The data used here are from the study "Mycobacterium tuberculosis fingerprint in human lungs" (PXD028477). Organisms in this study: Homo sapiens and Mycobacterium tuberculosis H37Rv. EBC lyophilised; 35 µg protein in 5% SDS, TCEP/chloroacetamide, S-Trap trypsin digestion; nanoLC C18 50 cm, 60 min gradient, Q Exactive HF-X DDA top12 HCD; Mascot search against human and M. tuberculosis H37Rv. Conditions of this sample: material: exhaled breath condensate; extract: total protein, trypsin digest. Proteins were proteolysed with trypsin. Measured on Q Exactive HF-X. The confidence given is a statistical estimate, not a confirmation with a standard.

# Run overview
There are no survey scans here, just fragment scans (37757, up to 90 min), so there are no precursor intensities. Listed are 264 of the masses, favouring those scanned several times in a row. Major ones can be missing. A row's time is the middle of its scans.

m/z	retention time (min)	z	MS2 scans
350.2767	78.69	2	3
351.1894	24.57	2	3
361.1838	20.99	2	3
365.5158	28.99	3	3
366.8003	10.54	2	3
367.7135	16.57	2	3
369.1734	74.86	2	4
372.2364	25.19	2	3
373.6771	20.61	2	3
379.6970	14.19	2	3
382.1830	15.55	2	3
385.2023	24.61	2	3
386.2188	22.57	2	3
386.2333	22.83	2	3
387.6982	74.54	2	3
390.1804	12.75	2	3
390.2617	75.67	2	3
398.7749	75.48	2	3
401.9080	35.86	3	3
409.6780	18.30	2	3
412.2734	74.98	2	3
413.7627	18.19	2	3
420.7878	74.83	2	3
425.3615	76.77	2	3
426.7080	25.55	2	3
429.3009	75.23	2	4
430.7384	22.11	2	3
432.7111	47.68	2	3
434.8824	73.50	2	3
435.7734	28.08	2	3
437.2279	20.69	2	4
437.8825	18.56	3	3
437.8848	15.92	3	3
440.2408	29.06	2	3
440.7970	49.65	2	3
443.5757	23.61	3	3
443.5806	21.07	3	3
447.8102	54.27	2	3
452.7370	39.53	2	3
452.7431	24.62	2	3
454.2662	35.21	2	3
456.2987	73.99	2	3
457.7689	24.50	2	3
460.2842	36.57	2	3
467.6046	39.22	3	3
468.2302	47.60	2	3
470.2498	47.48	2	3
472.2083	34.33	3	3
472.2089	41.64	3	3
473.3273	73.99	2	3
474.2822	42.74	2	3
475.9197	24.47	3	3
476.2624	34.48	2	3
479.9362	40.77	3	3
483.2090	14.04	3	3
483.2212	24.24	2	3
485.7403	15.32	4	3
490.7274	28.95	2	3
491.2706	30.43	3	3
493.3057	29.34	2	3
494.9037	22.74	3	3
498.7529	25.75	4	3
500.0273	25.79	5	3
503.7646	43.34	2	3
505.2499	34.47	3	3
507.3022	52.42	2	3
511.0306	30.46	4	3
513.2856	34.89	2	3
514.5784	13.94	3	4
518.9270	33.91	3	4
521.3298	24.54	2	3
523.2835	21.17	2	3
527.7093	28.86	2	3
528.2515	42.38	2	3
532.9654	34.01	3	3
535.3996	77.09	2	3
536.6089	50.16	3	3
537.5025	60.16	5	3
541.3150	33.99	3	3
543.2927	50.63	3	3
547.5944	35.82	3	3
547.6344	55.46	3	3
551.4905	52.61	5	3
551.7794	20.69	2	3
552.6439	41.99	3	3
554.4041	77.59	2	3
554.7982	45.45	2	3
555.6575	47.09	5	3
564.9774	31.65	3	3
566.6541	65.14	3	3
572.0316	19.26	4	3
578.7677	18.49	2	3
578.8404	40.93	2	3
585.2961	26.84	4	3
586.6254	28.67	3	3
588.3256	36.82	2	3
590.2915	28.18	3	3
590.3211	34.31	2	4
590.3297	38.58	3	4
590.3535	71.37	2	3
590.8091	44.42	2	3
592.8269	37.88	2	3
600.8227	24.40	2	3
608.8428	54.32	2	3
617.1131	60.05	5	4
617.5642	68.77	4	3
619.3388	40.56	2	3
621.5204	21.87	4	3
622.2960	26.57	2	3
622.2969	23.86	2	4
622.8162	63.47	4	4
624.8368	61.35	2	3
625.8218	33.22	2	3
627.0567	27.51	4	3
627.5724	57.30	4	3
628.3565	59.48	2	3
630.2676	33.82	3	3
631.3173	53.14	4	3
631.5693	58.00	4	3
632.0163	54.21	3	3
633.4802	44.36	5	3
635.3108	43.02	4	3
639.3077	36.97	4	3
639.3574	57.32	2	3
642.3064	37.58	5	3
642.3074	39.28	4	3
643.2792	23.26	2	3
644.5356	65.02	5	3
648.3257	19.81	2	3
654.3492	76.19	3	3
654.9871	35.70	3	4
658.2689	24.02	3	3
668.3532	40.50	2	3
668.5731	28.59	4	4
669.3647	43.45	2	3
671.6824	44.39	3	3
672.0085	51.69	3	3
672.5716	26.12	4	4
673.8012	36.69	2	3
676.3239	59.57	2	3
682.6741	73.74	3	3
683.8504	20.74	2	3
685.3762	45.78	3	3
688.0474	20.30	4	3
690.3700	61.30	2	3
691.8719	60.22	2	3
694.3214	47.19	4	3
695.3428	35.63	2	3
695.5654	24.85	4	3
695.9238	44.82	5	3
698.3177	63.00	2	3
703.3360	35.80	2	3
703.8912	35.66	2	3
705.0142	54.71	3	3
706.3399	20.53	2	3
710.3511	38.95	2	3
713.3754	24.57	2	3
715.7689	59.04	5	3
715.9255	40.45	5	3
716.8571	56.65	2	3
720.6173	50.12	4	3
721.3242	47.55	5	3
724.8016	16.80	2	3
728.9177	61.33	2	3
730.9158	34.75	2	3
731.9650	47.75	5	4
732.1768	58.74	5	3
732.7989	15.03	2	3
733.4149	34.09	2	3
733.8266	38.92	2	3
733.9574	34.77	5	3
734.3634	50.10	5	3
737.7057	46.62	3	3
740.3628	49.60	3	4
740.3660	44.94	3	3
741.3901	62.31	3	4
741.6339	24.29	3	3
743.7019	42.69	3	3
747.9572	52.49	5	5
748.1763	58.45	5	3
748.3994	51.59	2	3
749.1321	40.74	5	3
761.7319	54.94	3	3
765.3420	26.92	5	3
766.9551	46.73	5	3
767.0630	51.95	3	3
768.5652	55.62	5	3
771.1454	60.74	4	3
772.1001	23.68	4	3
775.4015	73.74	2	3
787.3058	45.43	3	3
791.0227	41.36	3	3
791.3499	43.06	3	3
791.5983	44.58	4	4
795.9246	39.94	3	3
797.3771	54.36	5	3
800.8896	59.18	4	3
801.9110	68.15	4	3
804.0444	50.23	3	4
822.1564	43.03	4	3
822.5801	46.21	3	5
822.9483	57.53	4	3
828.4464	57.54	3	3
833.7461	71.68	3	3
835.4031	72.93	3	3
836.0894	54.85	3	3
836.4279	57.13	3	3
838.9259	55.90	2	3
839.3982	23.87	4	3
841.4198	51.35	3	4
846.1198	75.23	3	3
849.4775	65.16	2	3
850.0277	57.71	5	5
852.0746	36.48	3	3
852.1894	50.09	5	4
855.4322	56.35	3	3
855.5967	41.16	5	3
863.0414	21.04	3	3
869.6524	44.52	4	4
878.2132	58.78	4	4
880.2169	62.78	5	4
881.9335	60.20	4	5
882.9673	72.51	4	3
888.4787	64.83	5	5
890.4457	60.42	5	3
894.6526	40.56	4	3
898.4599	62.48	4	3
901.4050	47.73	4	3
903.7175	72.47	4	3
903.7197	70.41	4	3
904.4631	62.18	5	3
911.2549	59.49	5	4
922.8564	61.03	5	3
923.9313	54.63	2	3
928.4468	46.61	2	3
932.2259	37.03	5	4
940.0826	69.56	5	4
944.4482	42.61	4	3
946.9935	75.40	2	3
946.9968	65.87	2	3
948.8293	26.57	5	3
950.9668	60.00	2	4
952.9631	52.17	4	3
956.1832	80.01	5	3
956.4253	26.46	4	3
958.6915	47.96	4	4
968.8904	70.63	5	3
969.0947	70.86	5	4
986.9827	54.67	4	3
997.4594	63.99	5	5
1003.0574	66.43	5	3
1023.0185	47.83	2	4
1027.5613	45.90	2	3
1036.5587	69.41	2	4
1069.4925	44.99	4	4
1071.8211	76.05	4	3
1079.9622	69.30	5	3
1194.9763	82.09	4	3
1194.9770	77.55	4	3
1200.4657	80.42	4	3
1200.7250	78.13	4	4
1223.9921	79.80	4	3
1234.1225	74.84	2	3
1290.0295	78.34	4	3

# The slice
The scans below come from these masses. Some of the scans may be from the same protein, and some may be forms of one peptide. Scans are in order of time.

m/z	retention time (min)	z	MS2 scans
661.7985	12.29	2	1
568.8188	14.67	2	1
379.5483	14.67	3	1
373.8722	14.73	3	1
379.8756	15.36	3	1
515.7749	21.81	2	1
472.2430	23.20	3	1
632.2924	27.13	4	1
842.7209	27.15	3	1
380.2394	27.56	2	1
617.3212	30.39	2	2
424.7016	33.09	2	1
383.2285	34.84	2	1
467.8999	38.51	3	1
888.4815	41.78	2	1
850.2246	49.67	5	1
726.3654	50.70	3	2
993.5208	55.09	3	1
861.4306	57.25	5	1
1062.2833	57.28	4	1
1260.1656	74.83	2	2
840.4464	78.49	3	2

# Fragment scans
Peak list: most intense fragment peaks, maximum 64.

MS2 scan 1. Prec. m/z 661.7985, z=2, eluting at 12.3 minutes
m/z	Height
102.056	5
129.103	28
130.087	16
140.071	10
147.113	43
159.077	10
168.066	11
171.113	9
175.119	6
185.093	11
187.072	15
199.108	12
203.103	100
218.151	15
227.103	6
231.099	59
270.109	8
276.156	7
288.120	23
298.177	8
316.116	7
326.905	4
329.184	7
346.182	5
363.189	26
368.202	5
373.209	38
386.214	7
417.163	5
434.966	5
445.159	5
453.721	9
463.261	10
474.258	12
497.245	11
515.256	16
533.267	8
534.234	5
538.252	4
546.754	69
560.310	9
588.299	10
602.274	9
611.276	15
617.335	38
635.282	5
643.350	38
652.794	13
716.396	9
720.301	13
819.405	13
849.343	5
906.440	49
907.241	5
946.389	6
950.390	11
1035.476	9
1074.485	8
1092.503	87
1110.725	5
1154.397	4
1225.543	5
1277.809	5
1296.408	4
Marked peaks: y1 (147.113); y2 (276.156); y3 (373.209); y4 (474.258); y5 (588.299); y6 (716.396); y7 (819.405); y8 (906.440); y8^2+ (453.721); y9 (1035.476); y10 (1092.503); y10^2+ (546.754); y11^2+ (611.276); b2 (231.099); b3 (288.120); b4 (417.163); b8 (849.343); b9 (950.390); y1-H2O (129.103); y1-NH3 (130.087); y10-H2O (1074.485); y11-H2O^2+ (602.274); b3-H2O (270.109); a2 (203.103); p-H2O^2+ (652.794); internal EG-CO (159.077); internal TP-CO (171.113); internal EG (187.072); internal TP (199.108); internal PE (227.103); internal EGE (316.116); immonium E (102.056)
Match: TEGESCKNTPEK 99%

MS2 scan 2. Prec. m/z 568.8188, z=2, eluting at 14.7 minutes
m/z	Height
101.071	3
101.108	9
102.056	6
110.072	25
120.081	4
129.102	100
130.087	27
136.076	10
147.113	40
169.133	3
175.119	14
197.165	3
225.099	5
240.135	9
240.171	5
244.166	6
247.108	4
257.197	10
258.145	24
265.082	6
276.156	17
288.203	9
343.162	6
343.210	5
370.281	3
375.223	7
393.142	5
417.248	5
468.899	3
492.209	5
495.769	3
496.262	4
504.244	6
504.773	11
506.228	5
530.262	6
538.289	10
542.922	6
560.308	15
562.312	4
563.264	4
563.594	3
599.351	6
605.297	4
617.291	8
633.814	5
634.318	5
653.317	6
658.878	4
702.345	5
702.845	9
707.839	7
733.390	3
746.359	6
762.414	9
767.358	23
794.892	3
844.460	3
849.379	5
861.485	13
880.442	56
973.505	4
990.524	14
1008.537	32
Marked peaks: y1 (147.113); y2 (276.156); y3 (375.223); y4 (538.289); y5 (653.317); y6 (767.358); y7 (880.442); y8 (1008.537); y8^2+ (504.773); b2 (257.197); b3 (370.281); b5 (599.351); b6 (762.414); b7 (861.485); b8 (990.524); b8^2+ (495.769); y1-H2O (129.102); y1-NH3 (130.087); y2-H2O (258.145); y8-NH3^2+ (496.262); b2-NH3 (240.171); b7-NH3 (844.460); b8-NH3 (973.505); a1 (101.108); p-NH3^2+ (560.308); internal IND (343.162); internal NDY (393.142); internal NDYV (492.209); internal INDY (506.228); immonium E (102.056); immonium Y (136.076)
Match: KKINDYVEK 99%

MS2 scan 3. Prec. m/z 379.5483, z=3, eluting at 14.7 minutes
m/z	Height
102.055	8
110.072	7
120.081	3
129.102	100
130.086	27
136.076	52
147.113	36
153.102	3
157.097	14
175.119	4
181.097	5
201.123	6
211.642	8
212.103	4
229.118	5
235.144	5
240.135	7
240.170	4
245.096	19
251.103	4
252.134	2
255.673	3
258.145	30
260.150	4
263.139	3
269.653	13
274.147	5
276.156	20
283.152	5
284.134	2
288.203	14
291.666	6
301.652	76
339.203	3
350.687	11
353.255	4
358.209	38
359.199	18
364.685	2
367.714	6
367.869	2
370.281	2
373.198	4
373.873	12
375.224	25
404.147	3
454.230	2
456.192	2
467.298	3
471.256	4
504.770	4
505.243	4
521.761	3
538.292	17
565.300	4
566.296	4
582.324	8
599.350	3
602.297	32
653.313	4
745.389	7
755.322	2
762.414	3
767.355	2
Same neutral mass as scan 2, at another charge and at about the same time. Recurring here: that scan's b6, y1, y2, y3, y4, y5, y6 and y8^2+.
Marked peaks: y1 (147.113); y2 (276.156); y3 (375.224); y4 (538.292); y5 (653.313); y6 (767.355); y8^2+ (504.770); b2^2+ (129.102); b3 (370.281); b5 (599.350); b6 (762.414); y1-NH3 (130.086); y2-H2O (258.145); b2-NH3 (240.170); b3-NH3 (353.255); b4-NH3 (467.298); b5-NH3 (582.324); b5-NH3^2+ (291.666); b6-NH3 (745.389); b6-NH3^2+ (373.198); p-NH3^3+ (373.873); internal VE-CO (201.123); internal VE (229.118); internal YV-CO (235.144); internal YV (263.139); internal KIND (471.256); immonium E (102.055); immonium Y (136.076)
Match: KKINDYVEK 99%

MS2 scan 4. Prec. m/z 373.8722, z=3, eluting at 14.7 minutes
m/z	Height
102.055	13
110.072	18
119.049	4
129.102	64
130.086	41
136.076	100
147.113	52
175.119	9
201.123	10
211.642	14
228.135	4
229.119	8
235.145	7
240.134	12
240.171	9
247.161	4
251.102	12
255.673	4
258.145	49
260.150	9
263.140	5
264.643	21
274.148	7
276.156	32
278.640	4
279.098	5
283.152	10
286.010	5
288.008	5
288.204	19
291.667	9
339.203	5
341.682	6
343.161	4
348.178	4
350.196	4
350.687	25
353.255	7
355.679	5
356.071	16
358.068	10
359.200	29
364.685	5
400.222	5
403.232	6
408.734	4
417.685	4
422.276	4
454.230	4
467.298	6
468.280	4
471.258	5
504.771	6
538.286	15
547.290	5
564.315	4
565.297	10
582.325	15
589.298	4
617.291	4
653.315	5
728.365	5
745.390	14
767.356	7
Marked peaks: no assignments
Match: not identified

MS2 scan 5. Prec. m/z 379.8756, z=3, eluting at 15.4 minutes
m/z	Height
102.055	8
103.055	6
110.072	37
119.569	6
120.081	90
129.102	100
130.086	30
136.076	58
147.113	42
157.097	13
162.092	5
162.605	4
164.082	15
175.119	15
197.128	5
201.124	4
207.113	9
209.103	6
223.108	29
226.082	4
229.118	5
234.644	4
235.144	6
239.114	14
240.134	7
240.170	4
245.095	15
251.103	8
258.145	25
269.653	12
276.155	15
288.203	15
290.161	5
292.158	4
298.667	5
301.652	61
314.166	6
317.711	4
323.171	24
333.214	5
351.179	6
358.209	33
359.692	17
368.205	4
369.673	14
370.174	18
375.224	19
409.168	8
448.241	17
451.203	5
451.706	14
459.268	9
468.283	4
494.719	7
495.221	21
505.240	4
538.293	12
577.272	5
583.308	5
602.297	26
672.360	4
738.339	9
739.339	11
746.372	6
Relative to scan 3, the neutral mass is about 0.98 Da heavier. Shared peaks include that scan's b2^2+, y1, y2, y3 and y4.
Marked peaks: y1 (147.113); y2 (276.155); y3 (375.224); y4 (538.293); b2^2+ (129.102); y1-NH3 (130.086); y2-H2O (258.145); b2-NH3 (240.170); b4-NH3 (468.283); b4-NH3^2+ (234.644); b5-NH3 (583.308); b5-NH3^2+ (292.158); b6-NH3 (746.372); immonium E (102.055); immonium Y (136.076)
Match: KKIN(+0.98)DYVEK 90%

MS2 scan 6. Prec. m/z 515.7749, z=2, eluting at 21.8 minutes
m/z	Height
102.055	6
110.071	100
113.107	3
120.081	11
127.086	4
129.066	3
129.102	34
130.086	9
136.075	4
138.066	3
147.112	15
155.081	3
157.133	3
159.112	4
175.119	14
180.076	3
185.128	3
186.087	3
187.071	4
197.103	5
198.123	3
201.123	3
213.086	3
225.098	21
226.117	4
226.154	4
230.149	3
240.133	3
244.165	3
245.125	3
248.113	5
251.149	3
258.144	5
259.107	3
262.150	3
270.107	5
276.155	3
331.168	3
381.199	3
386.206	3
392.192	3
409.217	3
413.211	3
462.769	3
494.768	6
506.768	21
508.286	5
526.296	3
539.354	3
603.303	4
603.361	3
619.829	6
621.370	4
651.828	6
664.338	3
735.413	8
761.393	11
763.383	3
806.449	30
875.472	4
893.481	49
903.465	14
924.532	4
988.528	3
Marked peaks: y1 (175.119); y2 (262.150); y3 (409.217); y4 (508.286); y5 (621.370); y6 (735.413); y7 (806.449); y8 (893.481); b2 (225.098); y2-NH3 (245.125); y3-NH3 (392.192); y5-H2O (603.361); y8-H2O (875.472); a2 (197.103); p-H2O^2+ (506.768); internal AN (186.087); immonium H (110.071); immonium F (120.081)
Match: HSANLVFSR 99%

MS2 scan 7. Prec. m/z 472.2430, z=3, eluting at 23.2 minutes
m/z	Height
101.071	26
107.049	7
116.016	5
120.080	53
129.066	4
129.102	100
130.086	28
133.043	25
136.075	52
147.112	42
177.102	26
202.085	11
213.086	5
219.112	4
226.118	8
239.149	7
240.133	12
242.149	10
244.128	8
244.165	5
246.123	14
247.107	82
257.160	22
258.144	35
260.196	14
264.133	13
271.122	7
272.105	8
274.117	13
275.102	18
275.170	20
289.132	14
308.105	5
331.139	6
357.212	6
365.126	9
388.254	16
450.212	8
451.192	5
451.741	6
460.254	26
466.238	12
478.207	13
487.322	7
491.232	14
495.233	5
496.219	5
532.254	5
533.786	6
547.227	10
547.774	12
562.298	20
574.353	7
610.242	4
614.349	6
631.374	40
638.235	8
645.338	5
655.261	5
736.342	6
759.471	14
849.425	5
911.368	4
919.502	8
Marked peaks: y1 (147.112); y2 (275.170); y3 (388.254); y4 (487.322); y4^2+ (244.165); y5 (574.353); y6 (631.374); y7 (759.471); y8 (919.502); y8^2+ (460.254); y9^2+ (533.786); y10^2+ (562.298); b4 (496.219); y1-H2O (129.102); y1-NH3 (130.086); y2-H2O (257.160); y2-NH3 (258.144); y6-NH3 (614.349); y8-NH3^2+ (451.741); b2-H2O (274.117); b2-NH3 (275.102); b3-H2O (331.139); b4-H2O (478.207); b5-H2O (638.235); b8-NH3 (911.368); a1 (101.071); a2 (264.133); p-H2O^3+ (466.238); internal GSV-H2O (226.118); internal IQ (242.149); internal GSV (244.128); internal C(+57.02)K (289.132); internal FC(+57.02) (308.105); internal GSVI (357.212); internal GFC(+57.02) (365.126); immonium F (120.080); immonium C(cam) (133.043); immonium Y (136.075)
Match: QYGFC(+57.02)KGSVIQK 99%

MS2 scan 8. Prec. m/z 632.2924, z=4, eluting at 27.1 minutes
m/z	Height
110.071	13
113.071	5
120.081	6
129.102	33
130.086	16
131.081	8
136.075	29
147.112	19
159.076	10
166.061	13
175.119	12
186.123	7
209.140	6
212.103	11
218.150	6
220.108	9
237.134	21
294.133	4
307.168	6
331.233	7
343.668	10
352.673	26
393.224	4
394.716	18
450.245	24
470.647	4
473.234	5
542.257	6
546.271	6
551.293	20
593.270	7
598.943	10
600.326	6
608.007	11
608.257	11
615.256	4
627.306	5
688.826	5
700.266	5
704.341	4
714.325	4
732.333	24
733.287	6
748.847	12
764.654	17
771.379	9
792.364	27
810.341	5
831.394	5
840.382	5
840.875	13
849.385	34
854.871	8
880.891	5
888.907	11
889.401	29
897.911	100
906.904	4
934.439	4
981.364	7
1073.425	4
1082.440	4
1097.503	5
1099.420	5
Marked peaks: y1 (175.119); y3 (393.224); y4 (450.245); y5 (551.293); y7 (771.379); y8 (934.439); y9 (1097.503); y10^2+ (627.306); y12^2+ (748.847); y13^2+ (792.364); y14^2+ (849.385); y15^2+ (897.911); y15^3+ (598.943); b2 (159.076); b5 (473.234); b7 (732.333); b16^2+ (906.904); y14-H2O^2+ (840.382); y14-NH3^2+ (840.875); y15-H2O^2+ (888.907); y15-NH3^2+ (889.401); b6-H2O (615.256); b7-H2O (714.325); a2 (131.081); a7 (704.341); internal GK (186.123); internal PN (212.103); immonium F (120.081); immonium Y (136.075)
Match: GTGKEC(+57.02)VPNSNERYYGYTGAFR 99%

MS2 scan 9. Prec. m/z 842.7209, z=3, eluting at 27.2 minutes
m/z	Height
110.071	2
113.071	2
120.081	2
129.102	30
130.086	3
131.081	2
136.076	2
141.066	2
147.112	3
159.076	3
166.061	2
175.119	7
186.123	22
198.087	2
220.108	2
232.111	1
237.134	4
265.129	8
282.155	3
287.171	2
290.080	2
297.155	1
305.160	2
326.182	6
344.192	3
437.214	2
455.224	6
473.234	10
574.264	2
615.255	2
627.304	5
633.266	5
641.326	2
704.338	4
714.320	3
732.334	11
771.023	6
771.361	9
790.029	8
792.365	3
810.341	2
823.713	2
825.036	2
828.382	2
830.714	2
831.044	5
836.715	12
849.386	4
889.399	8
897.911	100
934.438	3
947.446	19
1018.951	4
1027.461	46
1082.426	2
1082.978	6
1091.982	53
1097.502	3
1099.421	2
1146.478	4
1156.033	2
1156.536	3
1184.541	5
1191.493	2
The same neutral mass as scan 8, at another charge and at about the same time. Shared peaks include scan 8's b7, y1, y8, y9, y10^2+, y13^2+, y14^2+ and y15^2+.
Marked peaks: y1 (175.119); y8 (934.438); y9 (1097.502); y10^2+ (627.304); y13^2+ (792.365); y14^2+ (849.386); y15^2+ (897.911); y16^2+ (947.446); y17^2+ (1027.461); y18^2+ (1091.982); y19^2+ (1156.033); y19^3+ (771.023); y20^2+ (1184.541); y20^3+ (790.029); y21^3+ (823.713); b2 (159.076); b4 (344.192); b5 (473.234); b6 (633.266); b7 (732.334); y2-NH3 (305.160); y15-NH3^2+ (889.399); y17-NH3^2+ (1018.951); y18-H2O^2+ (1082.978); b2-H2O (141.066); b3-H2O (198.087); b4-H2O (326.182); b5-H2O (455.224); b6-H2O (615.255); b7-H2O (714.320); a2 (131.081); a7 (704.338); p-H2O^3+ (836.715); internal GK (186.123); internal TGK (287.171); internal EC(+57.02) (290.080); immonium F (120.081); immonium Y (136.076); y19^3+ iso1 (771.361); y19^2+ iso1 (1156.536)
Match: GTGKEC(+57.02)VPNSNERYYGYTGAFR 99%

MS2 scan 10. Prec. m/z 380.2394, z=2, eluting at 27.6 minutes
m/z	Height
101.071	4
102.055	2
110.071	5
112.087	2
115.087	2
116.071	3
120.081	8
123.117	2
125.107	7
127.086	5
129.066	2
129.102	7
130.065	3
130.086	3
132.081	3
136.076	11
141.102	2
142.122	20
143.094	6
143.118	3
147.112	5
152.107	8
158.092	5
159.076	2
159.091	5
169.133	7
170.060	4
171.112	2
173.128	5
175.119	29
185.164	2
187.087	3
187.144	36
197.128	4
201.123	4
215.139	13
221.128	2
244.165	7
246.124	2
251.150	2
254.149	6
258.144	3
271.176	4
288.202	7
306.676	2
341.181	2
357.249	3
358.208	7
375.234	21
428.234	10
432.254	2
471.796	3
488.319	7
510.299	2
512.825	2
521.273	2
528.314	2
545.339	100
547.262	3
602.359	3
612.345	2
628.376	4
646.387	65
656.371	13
Marked peaks: y1 (175.119); y2 (288.202); y3 (375.234); y4 (488.319); y5 (545.339); y6 (646.387); b2 (215.139); y1-NH3 (158.092); y2-NH3 (271.176); y3-NH3 (358.208); y5-NH3 (528.314); y6-H2O (628.376); b2-H2O (197.128); b3-H2O (254.149); a2 (187.144); a3 (244.165); internal GI-CO (143.118); internal TG (159.076); internal GI (171.112); internal IS-CO (173.128); internal IS (201.123); internal GIS (258.144); immonium R-NH3 (112.087)
Match: LTGISIR 90%

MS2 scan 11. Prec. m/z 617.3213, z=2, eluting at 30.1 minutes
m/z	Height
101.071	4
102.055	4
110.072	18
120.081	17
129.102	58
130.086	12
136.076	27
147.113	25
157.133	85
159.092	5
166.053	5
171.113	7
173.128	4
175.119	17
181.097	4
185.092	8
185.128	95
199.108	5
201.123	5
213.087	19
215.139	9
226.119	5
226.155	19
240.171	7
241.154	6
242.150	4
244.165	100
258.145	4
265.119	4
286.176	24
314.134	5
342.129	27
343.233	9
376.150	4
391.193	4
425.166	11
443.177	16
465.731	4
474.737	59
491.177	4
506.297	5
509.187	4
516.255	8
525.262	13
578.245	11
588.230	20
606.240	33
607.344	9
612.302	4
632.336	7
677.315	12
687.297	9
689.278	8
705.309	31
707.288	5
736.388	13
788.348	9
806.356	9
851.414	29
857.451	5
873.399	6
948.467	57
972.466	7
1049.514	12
Marked peaks: y1 (147.113); y2 (244.165); y3 (343.233); y4 (506.297); y5 (607.344); y6 (736.388); y7 (851.414); y8 (948.467); y8^2+ (474.737); y9 (1049.514); y9^2+ (525.262); b2 (185.128); b3 (286.176); y1-H2O (129.102); y1-NH3 (130.086); y2-H2O (226.155); y8-H2O^2+ (465.731); y9-H2O^2+ (516.255); b8-H2O (873.399); b9-H2O (972.466); a2 (157.133); internal TP-CO (171.113); internal TP-H2O (181.097); internal PD-CO (185.092); internal TP (199.108); internal PD (213.087); internal LT (215.139); internal TY (265.119); internal TPD (314.134); internal PDE (342.129); internal TPDE (443.177); internal DETY (509.187); internal PDETY (606.240); internal PDETYV (705.309); immonium E (102.055); immonium Y (136.076)
Match: ALTPDETYVPK 99%

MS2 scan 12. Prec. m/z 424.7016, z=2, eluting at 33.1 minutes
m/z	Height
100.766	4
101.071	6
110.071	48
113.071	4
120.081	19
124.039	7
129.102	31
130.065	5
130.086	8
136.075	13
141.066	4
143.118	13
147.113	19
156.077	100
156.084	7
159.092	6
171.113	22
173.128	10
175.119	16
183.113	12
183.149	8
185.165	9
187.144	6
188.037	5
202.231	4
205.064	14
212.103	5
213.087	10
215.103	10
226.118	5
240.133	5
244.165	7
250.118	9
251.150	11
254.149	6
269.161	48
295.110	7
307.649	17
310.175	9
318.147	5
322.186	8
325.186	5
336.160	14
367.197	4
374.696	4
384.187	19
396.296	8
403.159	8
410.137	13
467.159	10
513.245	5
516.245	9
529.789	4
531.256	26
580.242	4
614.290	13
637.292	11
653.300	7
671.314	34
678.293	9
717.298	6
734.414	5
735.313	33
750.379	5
Marked peaks: y1 (156.077); y2 (269.161); y3 (384.187); y4 (531.256); y5 (678.293); y6 (735.313); b2 (171.113); b3 (318.147); b5 (580.242); y2-H2O (251.150); y4-H2O (513.245); y5-CH4SO (614.290); y6-CH4SO (671.314); y6-H2O (717.298); b3-CH4SO (254.149); b5-CH4SO (516.245); a2 (143.118); internal GM(+15.99) (205.064); internal M(+15.99)F (295.110); internal M(+15.99)FD (410.137); internal GM(+15.99)FD (467.159); immonium H (110.071); immonium F (120.081)
Match: LGM(+15.99)FDLH 99%

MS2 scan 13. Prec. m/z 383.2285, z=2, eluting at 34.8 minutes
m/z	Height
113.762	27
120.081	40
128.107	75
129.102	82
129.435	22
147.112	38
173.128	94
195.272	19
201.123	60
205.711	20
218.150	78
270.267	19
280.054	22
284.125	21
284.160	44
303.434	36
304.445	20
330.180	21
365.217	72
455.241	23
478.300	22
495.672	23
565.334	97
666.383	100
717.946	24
Marked peaks: y1 (147.112); y2 (218.150); y3 (365.217); y4 (478.300); y5 (565.334); y6 (666.383); b2 (201.123); y1-H2O (129.102); a2 (173.128); immonium F (120.081)
Match: VTSLFAK 99%

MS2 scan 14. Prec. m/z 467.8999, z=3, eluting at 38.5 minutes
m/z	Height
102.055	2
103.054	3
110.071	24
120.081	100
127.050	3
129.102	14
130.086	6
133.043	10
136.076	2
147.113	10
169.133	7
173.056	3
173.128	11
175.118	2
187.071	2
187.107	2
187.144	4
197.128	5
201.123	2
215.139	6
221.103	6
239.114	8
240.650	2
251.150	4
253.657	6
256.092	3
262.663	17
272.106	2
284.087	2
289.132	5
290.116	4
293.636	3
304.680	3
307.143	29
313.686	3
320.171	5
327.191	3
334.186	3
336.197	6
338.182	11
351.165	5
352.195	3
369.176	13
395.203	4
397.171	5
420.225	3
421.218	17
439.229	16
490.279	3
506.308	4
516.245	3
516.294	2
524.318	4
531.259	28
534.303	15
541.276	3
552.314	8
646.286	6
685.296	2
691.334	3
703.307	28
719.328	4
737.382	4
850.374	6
Marked peaks: y1 (147.113); y2 (307.143); y3 (420.225); y4 (531.259); y5 (646.286); y6 (703.307); y7 (850.374); b2 (201.123); b3 (338.182); b4 (439.229); b5 (552.314); y1-H2O (129.102); y1-NH3 (130.086); y2-H2O (289.132); y2-NH3 (290.116); y6-H2O (685.296); b3-H2O (320.171); b4-H2O (421.218); b5-H2O (534.303); a2 (173.128); a5 (524.318); internal GD (173.056); internal TL-CO (187.144); internal TL-H2O (197.128); internal TL (215.139); internal HT-H2O (221.103); internal HT (239.114); internal LH (251.150); internal GDE(-18.01) (284.087); internal LHT-H2O (334.186); internal LHT (352.195); internal GDE(-18.01)L (397.171); immonium H (110.071); immonium F (120.081); immonium C(cam) (133.043)
Match: SLHTLFGDE(-18.01)LC(+57.02)K 60%; or SLHTLFGD(-18.01)ELC(+57.02)K 30%

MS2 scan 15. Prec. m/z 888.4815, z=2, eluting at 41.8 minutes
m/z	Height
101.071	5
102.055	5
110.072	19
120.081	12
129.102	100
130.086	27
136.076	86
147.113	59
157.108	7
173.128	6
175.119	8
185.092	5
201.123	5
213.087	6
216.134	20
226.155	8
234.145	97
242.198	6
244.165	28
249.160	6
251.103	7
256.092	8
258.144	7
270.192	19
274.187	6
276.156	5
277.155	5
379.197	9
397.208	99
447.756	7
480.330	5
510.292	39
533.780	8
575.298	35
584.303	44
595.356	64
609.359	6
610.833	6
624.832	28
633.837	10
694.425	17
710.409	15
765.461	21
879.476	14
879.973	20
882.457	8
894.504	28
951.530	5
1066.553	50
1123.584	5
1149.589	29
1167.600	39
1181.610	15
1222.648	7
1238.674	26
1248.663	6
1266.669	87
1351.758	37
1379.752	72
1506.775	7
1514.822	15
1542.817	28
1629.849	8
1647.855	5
Marked peaks: y1 (147.113); y2 (234.145); y3 (397.208); y4 (510.292); y5 (609.359); y6 (710.409); y8 (882.457); y11 (1181.610); y14 (1506.775); b2 (270.192); b4 (480.330); b5 (595.356); b6 (694.425); b7 (765.461); b8 (894.504); b8^2+ (447.756); b9 (951.530); b10 (1066.553); b10^2+ (533.780); b11 (1167.600); b11^2+ (584.303); b12 (1266.669); b12^2+ (633.837); b13 (1379.752); b14 (1542.817); b15 (1629.849); y1-H2O (129.102); y1-NH3 (130.086); y2-H2O (216.134); y3-H2O (379.197); b11-H2O (1149.589); b11-H2O^2+ (575.298); b12-H2O (1248.663); b12-H2O^2+ (624.832); a2 (242.198); a12 (1238.674); a13 (1351.758); a14 (1514.822); p-H2O^2+ (879.476); p-NH3^2+ (879.973); internal TV-CO (173.128); internal TV (201.123); internal IY-CO (249.160); internal YS (251.103); internal IY (277.155); immonium E (102.055); immonium Y (136.076)
Match: RIPLDVAEGDTVIYSK 99%
Source protein: Co-chaperonin GroES (groES, P9WPE5, Mycobacterium tuberculosis)

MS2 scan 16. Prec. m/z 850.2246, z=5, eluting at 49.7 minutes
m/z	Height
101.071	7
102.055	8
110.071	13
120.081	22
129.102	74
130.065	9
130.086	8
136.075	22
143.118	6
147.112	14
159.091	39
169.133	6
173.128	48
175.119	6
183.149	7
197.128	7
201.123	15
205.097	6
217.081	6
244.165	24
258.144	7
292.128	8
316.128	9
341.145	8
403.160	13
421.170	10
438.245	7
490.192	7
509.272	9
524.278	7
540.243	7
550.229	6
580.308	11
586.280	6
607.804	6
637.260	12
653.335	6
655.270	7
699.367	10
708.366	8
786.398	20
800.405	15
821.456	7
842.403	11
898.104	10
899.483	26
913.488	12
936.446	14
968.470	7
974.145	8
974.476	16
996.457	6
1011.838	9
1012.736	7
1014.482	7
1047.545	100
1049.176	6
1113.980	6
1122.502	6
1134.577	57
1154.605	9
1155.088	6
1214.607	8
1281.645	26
Marked peaks: y1 (147.112); y4 (438.245); y6 (653.335); y7 (800.405); y8 (913.488); y23^3+ (898.104); y24^3+ (936.446); y25^3+ (974.145); y26^3+ (1011.838); b2 (201.123); b3 (258.144); b8 (786.398); b9 (899.483); b11 (1214.607); b11^2+ (607.804); y1-H2O (129.102); y1-NH3 (130.086); a2 (173.128); immonium Q (101.071); immonium E (102.055); immonium H (110.071); immonium F (120.081); immonium W (159.091); y25^3+ iso1 (974.476)
Match: TVGGKEDVIWELLN(+0.98)HAQEHFGKDKPDNFQLFQSPHGK 30%; or TVGGKEDVIWELLNHAQEHFGKDKPDN(+0.98)FQLFQSPHGK 20%; or TVGGKEDVIWELLNHAQEHFGKDKPDNFQLFQSPHGK selected as M+1 10%; or TVGGKEDVIWELLNHAQ(+0.98)EHFGKDKPDNFQLFQSPHGK 10%

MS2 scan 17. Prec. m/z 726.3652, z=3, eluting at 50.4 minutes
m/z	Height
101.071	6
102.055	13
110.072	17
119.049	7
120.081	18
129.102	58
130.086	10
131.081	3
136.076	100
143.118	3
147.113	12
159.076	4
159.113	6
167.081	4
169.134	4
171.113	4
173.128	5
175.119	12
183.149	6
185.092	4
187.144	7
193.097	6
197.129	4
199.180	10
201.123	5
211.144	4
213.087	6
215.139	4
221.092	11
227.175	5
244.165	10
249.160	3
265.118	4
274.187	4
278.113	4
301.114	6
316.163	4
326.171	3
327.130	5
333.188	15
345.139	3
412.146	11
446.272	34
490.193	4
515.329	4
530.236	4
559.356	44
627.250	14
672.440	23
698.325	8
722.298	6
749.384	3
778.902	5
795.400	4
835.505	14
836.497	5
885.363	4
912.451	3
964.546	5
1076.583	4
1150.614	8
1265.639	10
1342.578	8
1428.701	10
Marked peaks: y1 (175.119); y3 (333.188); y4 (446.272); y5 (559.356); y6 (672.440); y7 (835.505); y8 (964.546); y10 (1150.614); y11 (1265.639); y12 (1428.701); y13^2+ (778.902); b2 (221.092); b3 (278.113); b7 (749.384); b8 (912.451); b12 (1342.578); y3-NH3 (316.163); b5-H2O (490.193); a2 (193.097); internal GT-CO (131.081); internal GT (159.076); internal LS-CO (173.128); internal LI-CO (199.180); internal LS (201.123); internal LI (227.175); internal GGTE (345.139); immonium E (102.055); immonium Y (136.076)
Match: YGGTEIKYN(+0.98)GEEYLILSAR 99%
Source protein: Co-chaperonin GroES (groES, P9WPE5, Mycobacterium tuberculosis)

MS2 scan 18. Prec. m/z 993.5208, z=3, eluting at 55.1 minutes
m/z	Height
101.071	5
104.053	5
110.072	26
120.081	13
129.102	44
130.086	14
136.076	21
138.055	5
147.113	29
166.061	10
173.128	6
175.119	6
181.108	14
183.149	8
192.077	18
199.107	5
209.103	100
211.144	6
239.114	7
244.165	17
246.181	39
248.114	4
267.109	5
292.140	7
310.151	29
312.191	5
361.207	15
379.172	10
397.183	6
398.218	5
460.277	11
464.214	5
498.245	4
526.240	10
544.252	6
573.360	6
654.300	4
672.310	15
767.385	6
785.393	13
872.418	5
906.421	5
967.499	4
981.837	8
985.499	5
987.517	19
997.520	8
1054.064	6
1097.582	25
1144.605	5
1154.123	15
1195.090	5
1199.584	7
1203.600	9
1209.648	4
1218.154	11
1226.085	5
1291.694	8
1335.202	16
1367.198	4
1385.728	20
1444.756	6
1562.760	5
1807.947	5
Marked peaks: y1 (147.113); y2 (246.181); y3 (361.207); y3^2+ (181.108); y4 (460.277); y5 (573.360); y11 (1144.605); y14 (1444.756); y17 (1807.947); y19^2+ (997.520); y20^2+ (1054.064); y21^2+ (1097.582); y22^2+ (1154.123); y23^2+ (1218.154); y24^2+ (1291.694); y25^2+ (1335.202); y26^2+ (1385.728); b2 (209.103); b3 (310.151); b4 (397.183); b5 (544.252); b6 (672.310); b7 (785.393); b8 (872.418); b23^2+ (1203.600); b26^2+ (1367.198); y1-H2O (129.102); y1-NH3 (130.086); y23-NH3^2+ (1209.648); b3-H2O (292.140); b4-H2O (379.172); b5-H2O (526.240); b6-H2O (654.300); b7-H2O (767.385); b9-H2O (967.499); b23-NH3^2+ (1195.090); p-H2O^3+ (987.517); internal HT (239.114); internal GSRP (398.218); internal TSFQ (464.214); immonium Q (101.071); immonium M (104.053); immonium H (110.072); immonium F (120.081); immonium Y (136.076)
Match: AHTSFQISLSVSYIGSRPASNMAIVDVK 99%

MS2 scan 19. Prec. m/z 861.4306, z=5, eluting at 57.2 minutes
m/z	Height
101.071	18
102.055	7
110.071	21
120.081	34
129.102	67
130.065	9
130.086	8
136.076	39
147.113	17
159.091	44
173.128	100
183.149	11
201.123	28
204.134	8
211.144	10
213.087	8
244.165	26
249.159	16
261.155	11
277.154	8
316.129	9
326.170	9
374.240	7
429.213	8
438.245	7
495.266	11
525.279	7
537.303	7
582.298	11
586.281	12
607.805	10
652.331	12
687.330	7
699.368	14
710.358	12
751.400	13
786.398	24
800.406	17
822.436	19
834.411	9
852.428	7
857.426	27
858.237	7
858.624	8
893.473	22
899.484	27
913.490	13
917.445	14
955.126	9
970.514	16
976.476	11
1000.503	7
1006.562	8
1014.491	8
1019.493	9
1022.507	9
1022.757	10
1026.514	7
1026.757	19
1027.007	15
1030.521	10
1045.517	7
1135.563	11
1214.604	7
Marked peaks: y1 (147.113); y2 (204.134); y4 (495.266); y5 (582.298); y6 (710.358); y7 (857.426); y7^2+ (429.213); y8 (970.514); y17^2+ (1000.503); y24^3+ (955.126); y26^3+ (1030.521); y28^3+ (1135.563); b2 (201.123); b7 (687.330); b8 (786.398); b9 (899.484); b11 (1214.604); b11^2+ (607.805); y1-H2O (129.102); y1-NH3 (130.086); a2 (173.128); internal PD (213.087); internal WE (316.129); immonium Q (101.071); immonium E (102.055); immonium H (110.071); immonium F (120.081); immonium W (159.091)
Match: TVGGKEDVIWELLNHAQEHFGKDKPDNFQLFQSPH(+57.02)GK 30%

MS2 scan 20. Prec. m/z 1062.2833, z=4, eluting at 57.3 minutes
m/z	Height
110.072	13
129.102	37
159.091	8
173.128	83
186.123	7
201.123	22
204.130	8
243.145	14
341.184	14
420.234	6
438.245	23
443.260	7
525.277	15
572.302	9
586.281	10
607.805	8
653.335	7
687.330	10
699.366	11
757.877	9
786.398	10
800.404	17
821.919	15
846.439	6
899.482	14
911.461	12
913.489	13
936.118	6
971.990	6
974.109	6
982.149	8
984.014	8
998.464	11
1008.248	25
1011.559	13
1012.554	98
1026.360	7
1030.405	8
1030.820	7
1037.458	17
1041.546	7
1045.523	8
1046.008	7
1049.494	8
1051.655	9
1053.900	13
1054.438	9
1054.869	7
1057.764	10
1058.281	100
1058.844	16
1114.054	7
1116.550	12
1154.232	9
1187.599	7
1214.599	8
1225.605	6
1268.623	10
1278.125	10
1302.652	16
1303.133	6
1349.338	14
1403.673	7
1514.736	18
Marked peaks: y4 (438.245); y5 (525.277); y6 (653.335); y7 (800.404); y8 (913.489); y9 (1041.546); y11 (1302.652); y13 (1514.736); y13^2+ (757.877); y14^2+ (821.919); y17^2+ (971.990); y18^2+ (1045.523); y19^2+ (1114.054); y22^2+ (1278.125); y24^2+ (1403.673); y24^3+ (936.118); y28^3+ (1116.550); y29^3+ (1154.232); y31^3+ (1225.605); y32^3+ (1268.623); y35^3+ (1349.338); b2 (201.123); b5 (443.260); b6 (572.302); b7 (687.330); b8 (786.398); b9 (899.482); b11 (1214.599); b11^2+ (607.805); b15^2+ (846.439); b24^3+ (911.461); b26^3+ (982.149); y1-H2O (129.102); y2-H2O (186.123); y4-H2O (420.234); a2 (173.128); internal GGK (243.145); internal DKP (341.184); immonium H (110.072); immonium W (159.091)
Match: TVGGKEDVIWELLNHAQEHFGKDKPDNFQLFQSPHGK 99%

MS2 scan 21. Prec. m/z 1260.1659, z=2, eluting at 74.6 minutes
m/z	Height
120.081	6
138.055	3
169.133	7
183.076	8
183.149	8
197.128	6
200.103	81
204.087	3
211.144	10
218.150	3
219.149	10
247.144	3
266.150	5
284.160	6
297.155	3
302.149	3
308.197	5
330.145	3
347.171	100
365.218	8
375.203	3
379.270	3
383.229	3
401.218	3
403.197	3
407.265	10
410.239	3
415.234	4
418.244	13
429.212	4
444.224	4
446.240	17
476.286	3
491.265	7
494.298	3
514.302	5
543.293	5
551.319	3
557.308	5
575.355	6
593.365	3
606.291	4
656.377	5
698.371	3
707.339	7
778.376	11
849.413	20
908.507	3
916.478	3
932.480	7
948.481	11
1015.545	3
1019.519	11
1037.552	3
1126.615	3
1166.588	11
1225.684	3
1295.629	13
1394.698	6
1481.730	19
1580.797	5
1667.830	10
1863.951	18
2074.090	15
Marked peaks: y2 (218.150); y4 (491.265); y5 (606.291); y6 (707.339); y7 (778.376); y8 (849.413); y9 (948.481); y10 (1019.519); y11 (1166.588); y12 (1295.629); y13 (1394.698); y14 (1481.730); y15 (1580.797); y16 (1667.830); y18 (1863.951); y18^2+ (932.480); y20 (2074.090); y20^2+ (1037.552); b2 (200.103); b3 (347.171); b4 (446.240); b5 (543.293); b6 (656.377); b2-NH3 (183.076); b3-NH3 (330.145); b4-NH3 (429.212); a4 (418.244); internal VP-CO (169.133); internal PL-CO (183.149); internal VP (197.128); internal PL (211.144); internal FV-CO (219.149); internal FV (247.144); internal PVS-H2O (266.150); internal PVS (284.160); internal PLP (308.197); internal QFV (375.203); internal PVSV (383.229); internal VPLP (407.265); internal PLPVS (494.298); internal PLPVSV (593.365); immonium F (120.081)
Match: AQFVPLPVSVSVEFAVAATDC(+57.02)IAK 99%

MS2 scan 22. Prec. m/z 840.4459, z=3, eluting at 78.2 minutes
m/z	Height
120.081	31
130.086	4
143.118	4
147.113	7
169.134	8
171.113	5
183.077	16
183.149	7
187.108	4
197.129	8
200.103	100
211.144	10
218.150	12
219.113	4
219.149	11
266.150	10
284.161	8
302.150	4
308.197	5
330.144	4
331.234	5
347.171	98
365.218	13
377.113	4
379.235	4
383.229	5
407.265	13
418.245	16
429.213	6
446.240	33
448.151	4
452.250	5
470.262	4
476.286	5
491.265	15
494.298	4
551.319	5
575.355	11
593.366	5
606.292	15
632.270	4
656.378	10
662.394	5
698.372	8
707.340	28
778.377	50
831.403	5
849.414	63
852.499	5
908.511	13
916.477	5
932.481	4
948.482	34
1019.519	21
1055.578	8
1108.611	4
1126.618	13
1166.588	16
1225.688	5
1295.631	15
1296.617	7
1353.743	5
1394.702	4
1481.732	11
The same neutral mass as scan 21, in a different charge state, but 4 min later. The peaks in common include scan 21's y8, y9, y10, y11, y12, y13, y14 and y18^2+.
Marked peaks: y1 (147.113); y2 (218.150); y3 (331.234); y4 (491.265); y5 (606.292); y6 (707.340); y7 (778.377); y8 (849.414); y9 (948.482); y10 (1019.519); y11 (1166.588); y12 (1295.631); y13 (1394.702); y14 (1481.732); y18^2+ (932.481); b2 (200.103); b3 (347.171); b4 (446.240); b6 (656.378); b8 (852.499); b13 (1353.743); y1-NH3 (130.086); y8-H2O (831.403); b2-NH3 (183.077); b3-NH3 (330.144); b4-NH3 (429.213); b11-NH3 (1108.611); a4 (418.245); internal AV-CO (143.118); internal VP-CO (169.134); internal AV (171.113); internal PL-CO (183.149); internal VS (187.108); internal VP (197.129); internal PL (211.144); internal FA (219.113); internal PVS-H2O (266.150); internal PVS (284.161); internal PLP (308.197); internal TDC(+57.02) (377.113); internal PVSV (383.229); internal VPLP (407.265); internal ATDC(+57.02) (448.151); internal PVSVS (470.262); internal PLPVS (494.298); internal PLPVSV (593.366); immonium F (120.081)
Match: AQFVPLPVSVSVEFAVAATDC(+57.02)IAK 99%

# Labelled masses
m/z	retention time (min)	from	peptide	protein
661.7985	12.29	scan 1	TEGESCKNTPEK	-
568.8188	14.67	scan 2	KKINDYVEK	-
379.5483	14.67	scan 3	KKINDYVEK	-
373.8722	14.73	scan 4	unassigned	-
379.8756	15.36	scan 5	KKIN(+0.98)DYVEK	-
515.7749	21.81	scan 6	HSANLVFSR	-
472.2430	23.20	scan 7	QYGFC(+57.02)KGSVIQK	-
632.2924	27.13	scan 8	GTGKEC(+57.02)VPNSNERYYGYTGAFR	-
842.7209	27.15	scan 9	GTGKEC(+57.02)VPNSNERYYGYTGAFR	-
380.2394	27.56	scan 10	LTGISIR	-
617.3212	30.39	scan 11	ALTPDETYVPK	-
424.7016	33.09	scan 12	LGM(+15.99)FDLH	-
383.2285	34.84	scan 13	VTSLFAK	-
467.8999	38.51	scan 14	SLHTLFGDE(-18.01)LC(+57.02)K (site uncertain)	-
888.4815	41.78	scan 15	RIPLDVAEGDTVIYSK	groES
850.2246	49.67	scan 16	TVGGKEDVIWELLN(+0.98)HAQEHFGKDKPDNFQLFQSPHGK (only a guess)	-
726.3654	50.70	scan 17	YGGTEIKYN(+0.98)GEEYLILSAR	groES
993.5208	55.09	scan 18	AHTSFQISLSVSYIGSRPASNMAIVDVK	-
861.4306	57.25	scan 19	TVGGKEDVIWELLNHAQEHFGKDKPDNFQLFQSPH(+57.02)GK (only a guess)	-
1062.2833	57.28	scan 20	TVGGKEDVIWELLNHAQEHFGKDKPDNFQLFQSPHGK	-
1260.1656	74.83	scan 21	AQFVPLPVSVSVEFAVAATDC(+57.02)IAK	-
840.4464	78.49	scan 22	AQFVPLPVSVSVEFAVAATDC(+57.02)IAK	-

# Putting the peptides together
- Scans 15 and 17: 2 peptides of Co-chaperonin GroES (groES, P9WPE5, Mycobacterium tuberculosis). These scans cover residues 58-92 of its 100 residues.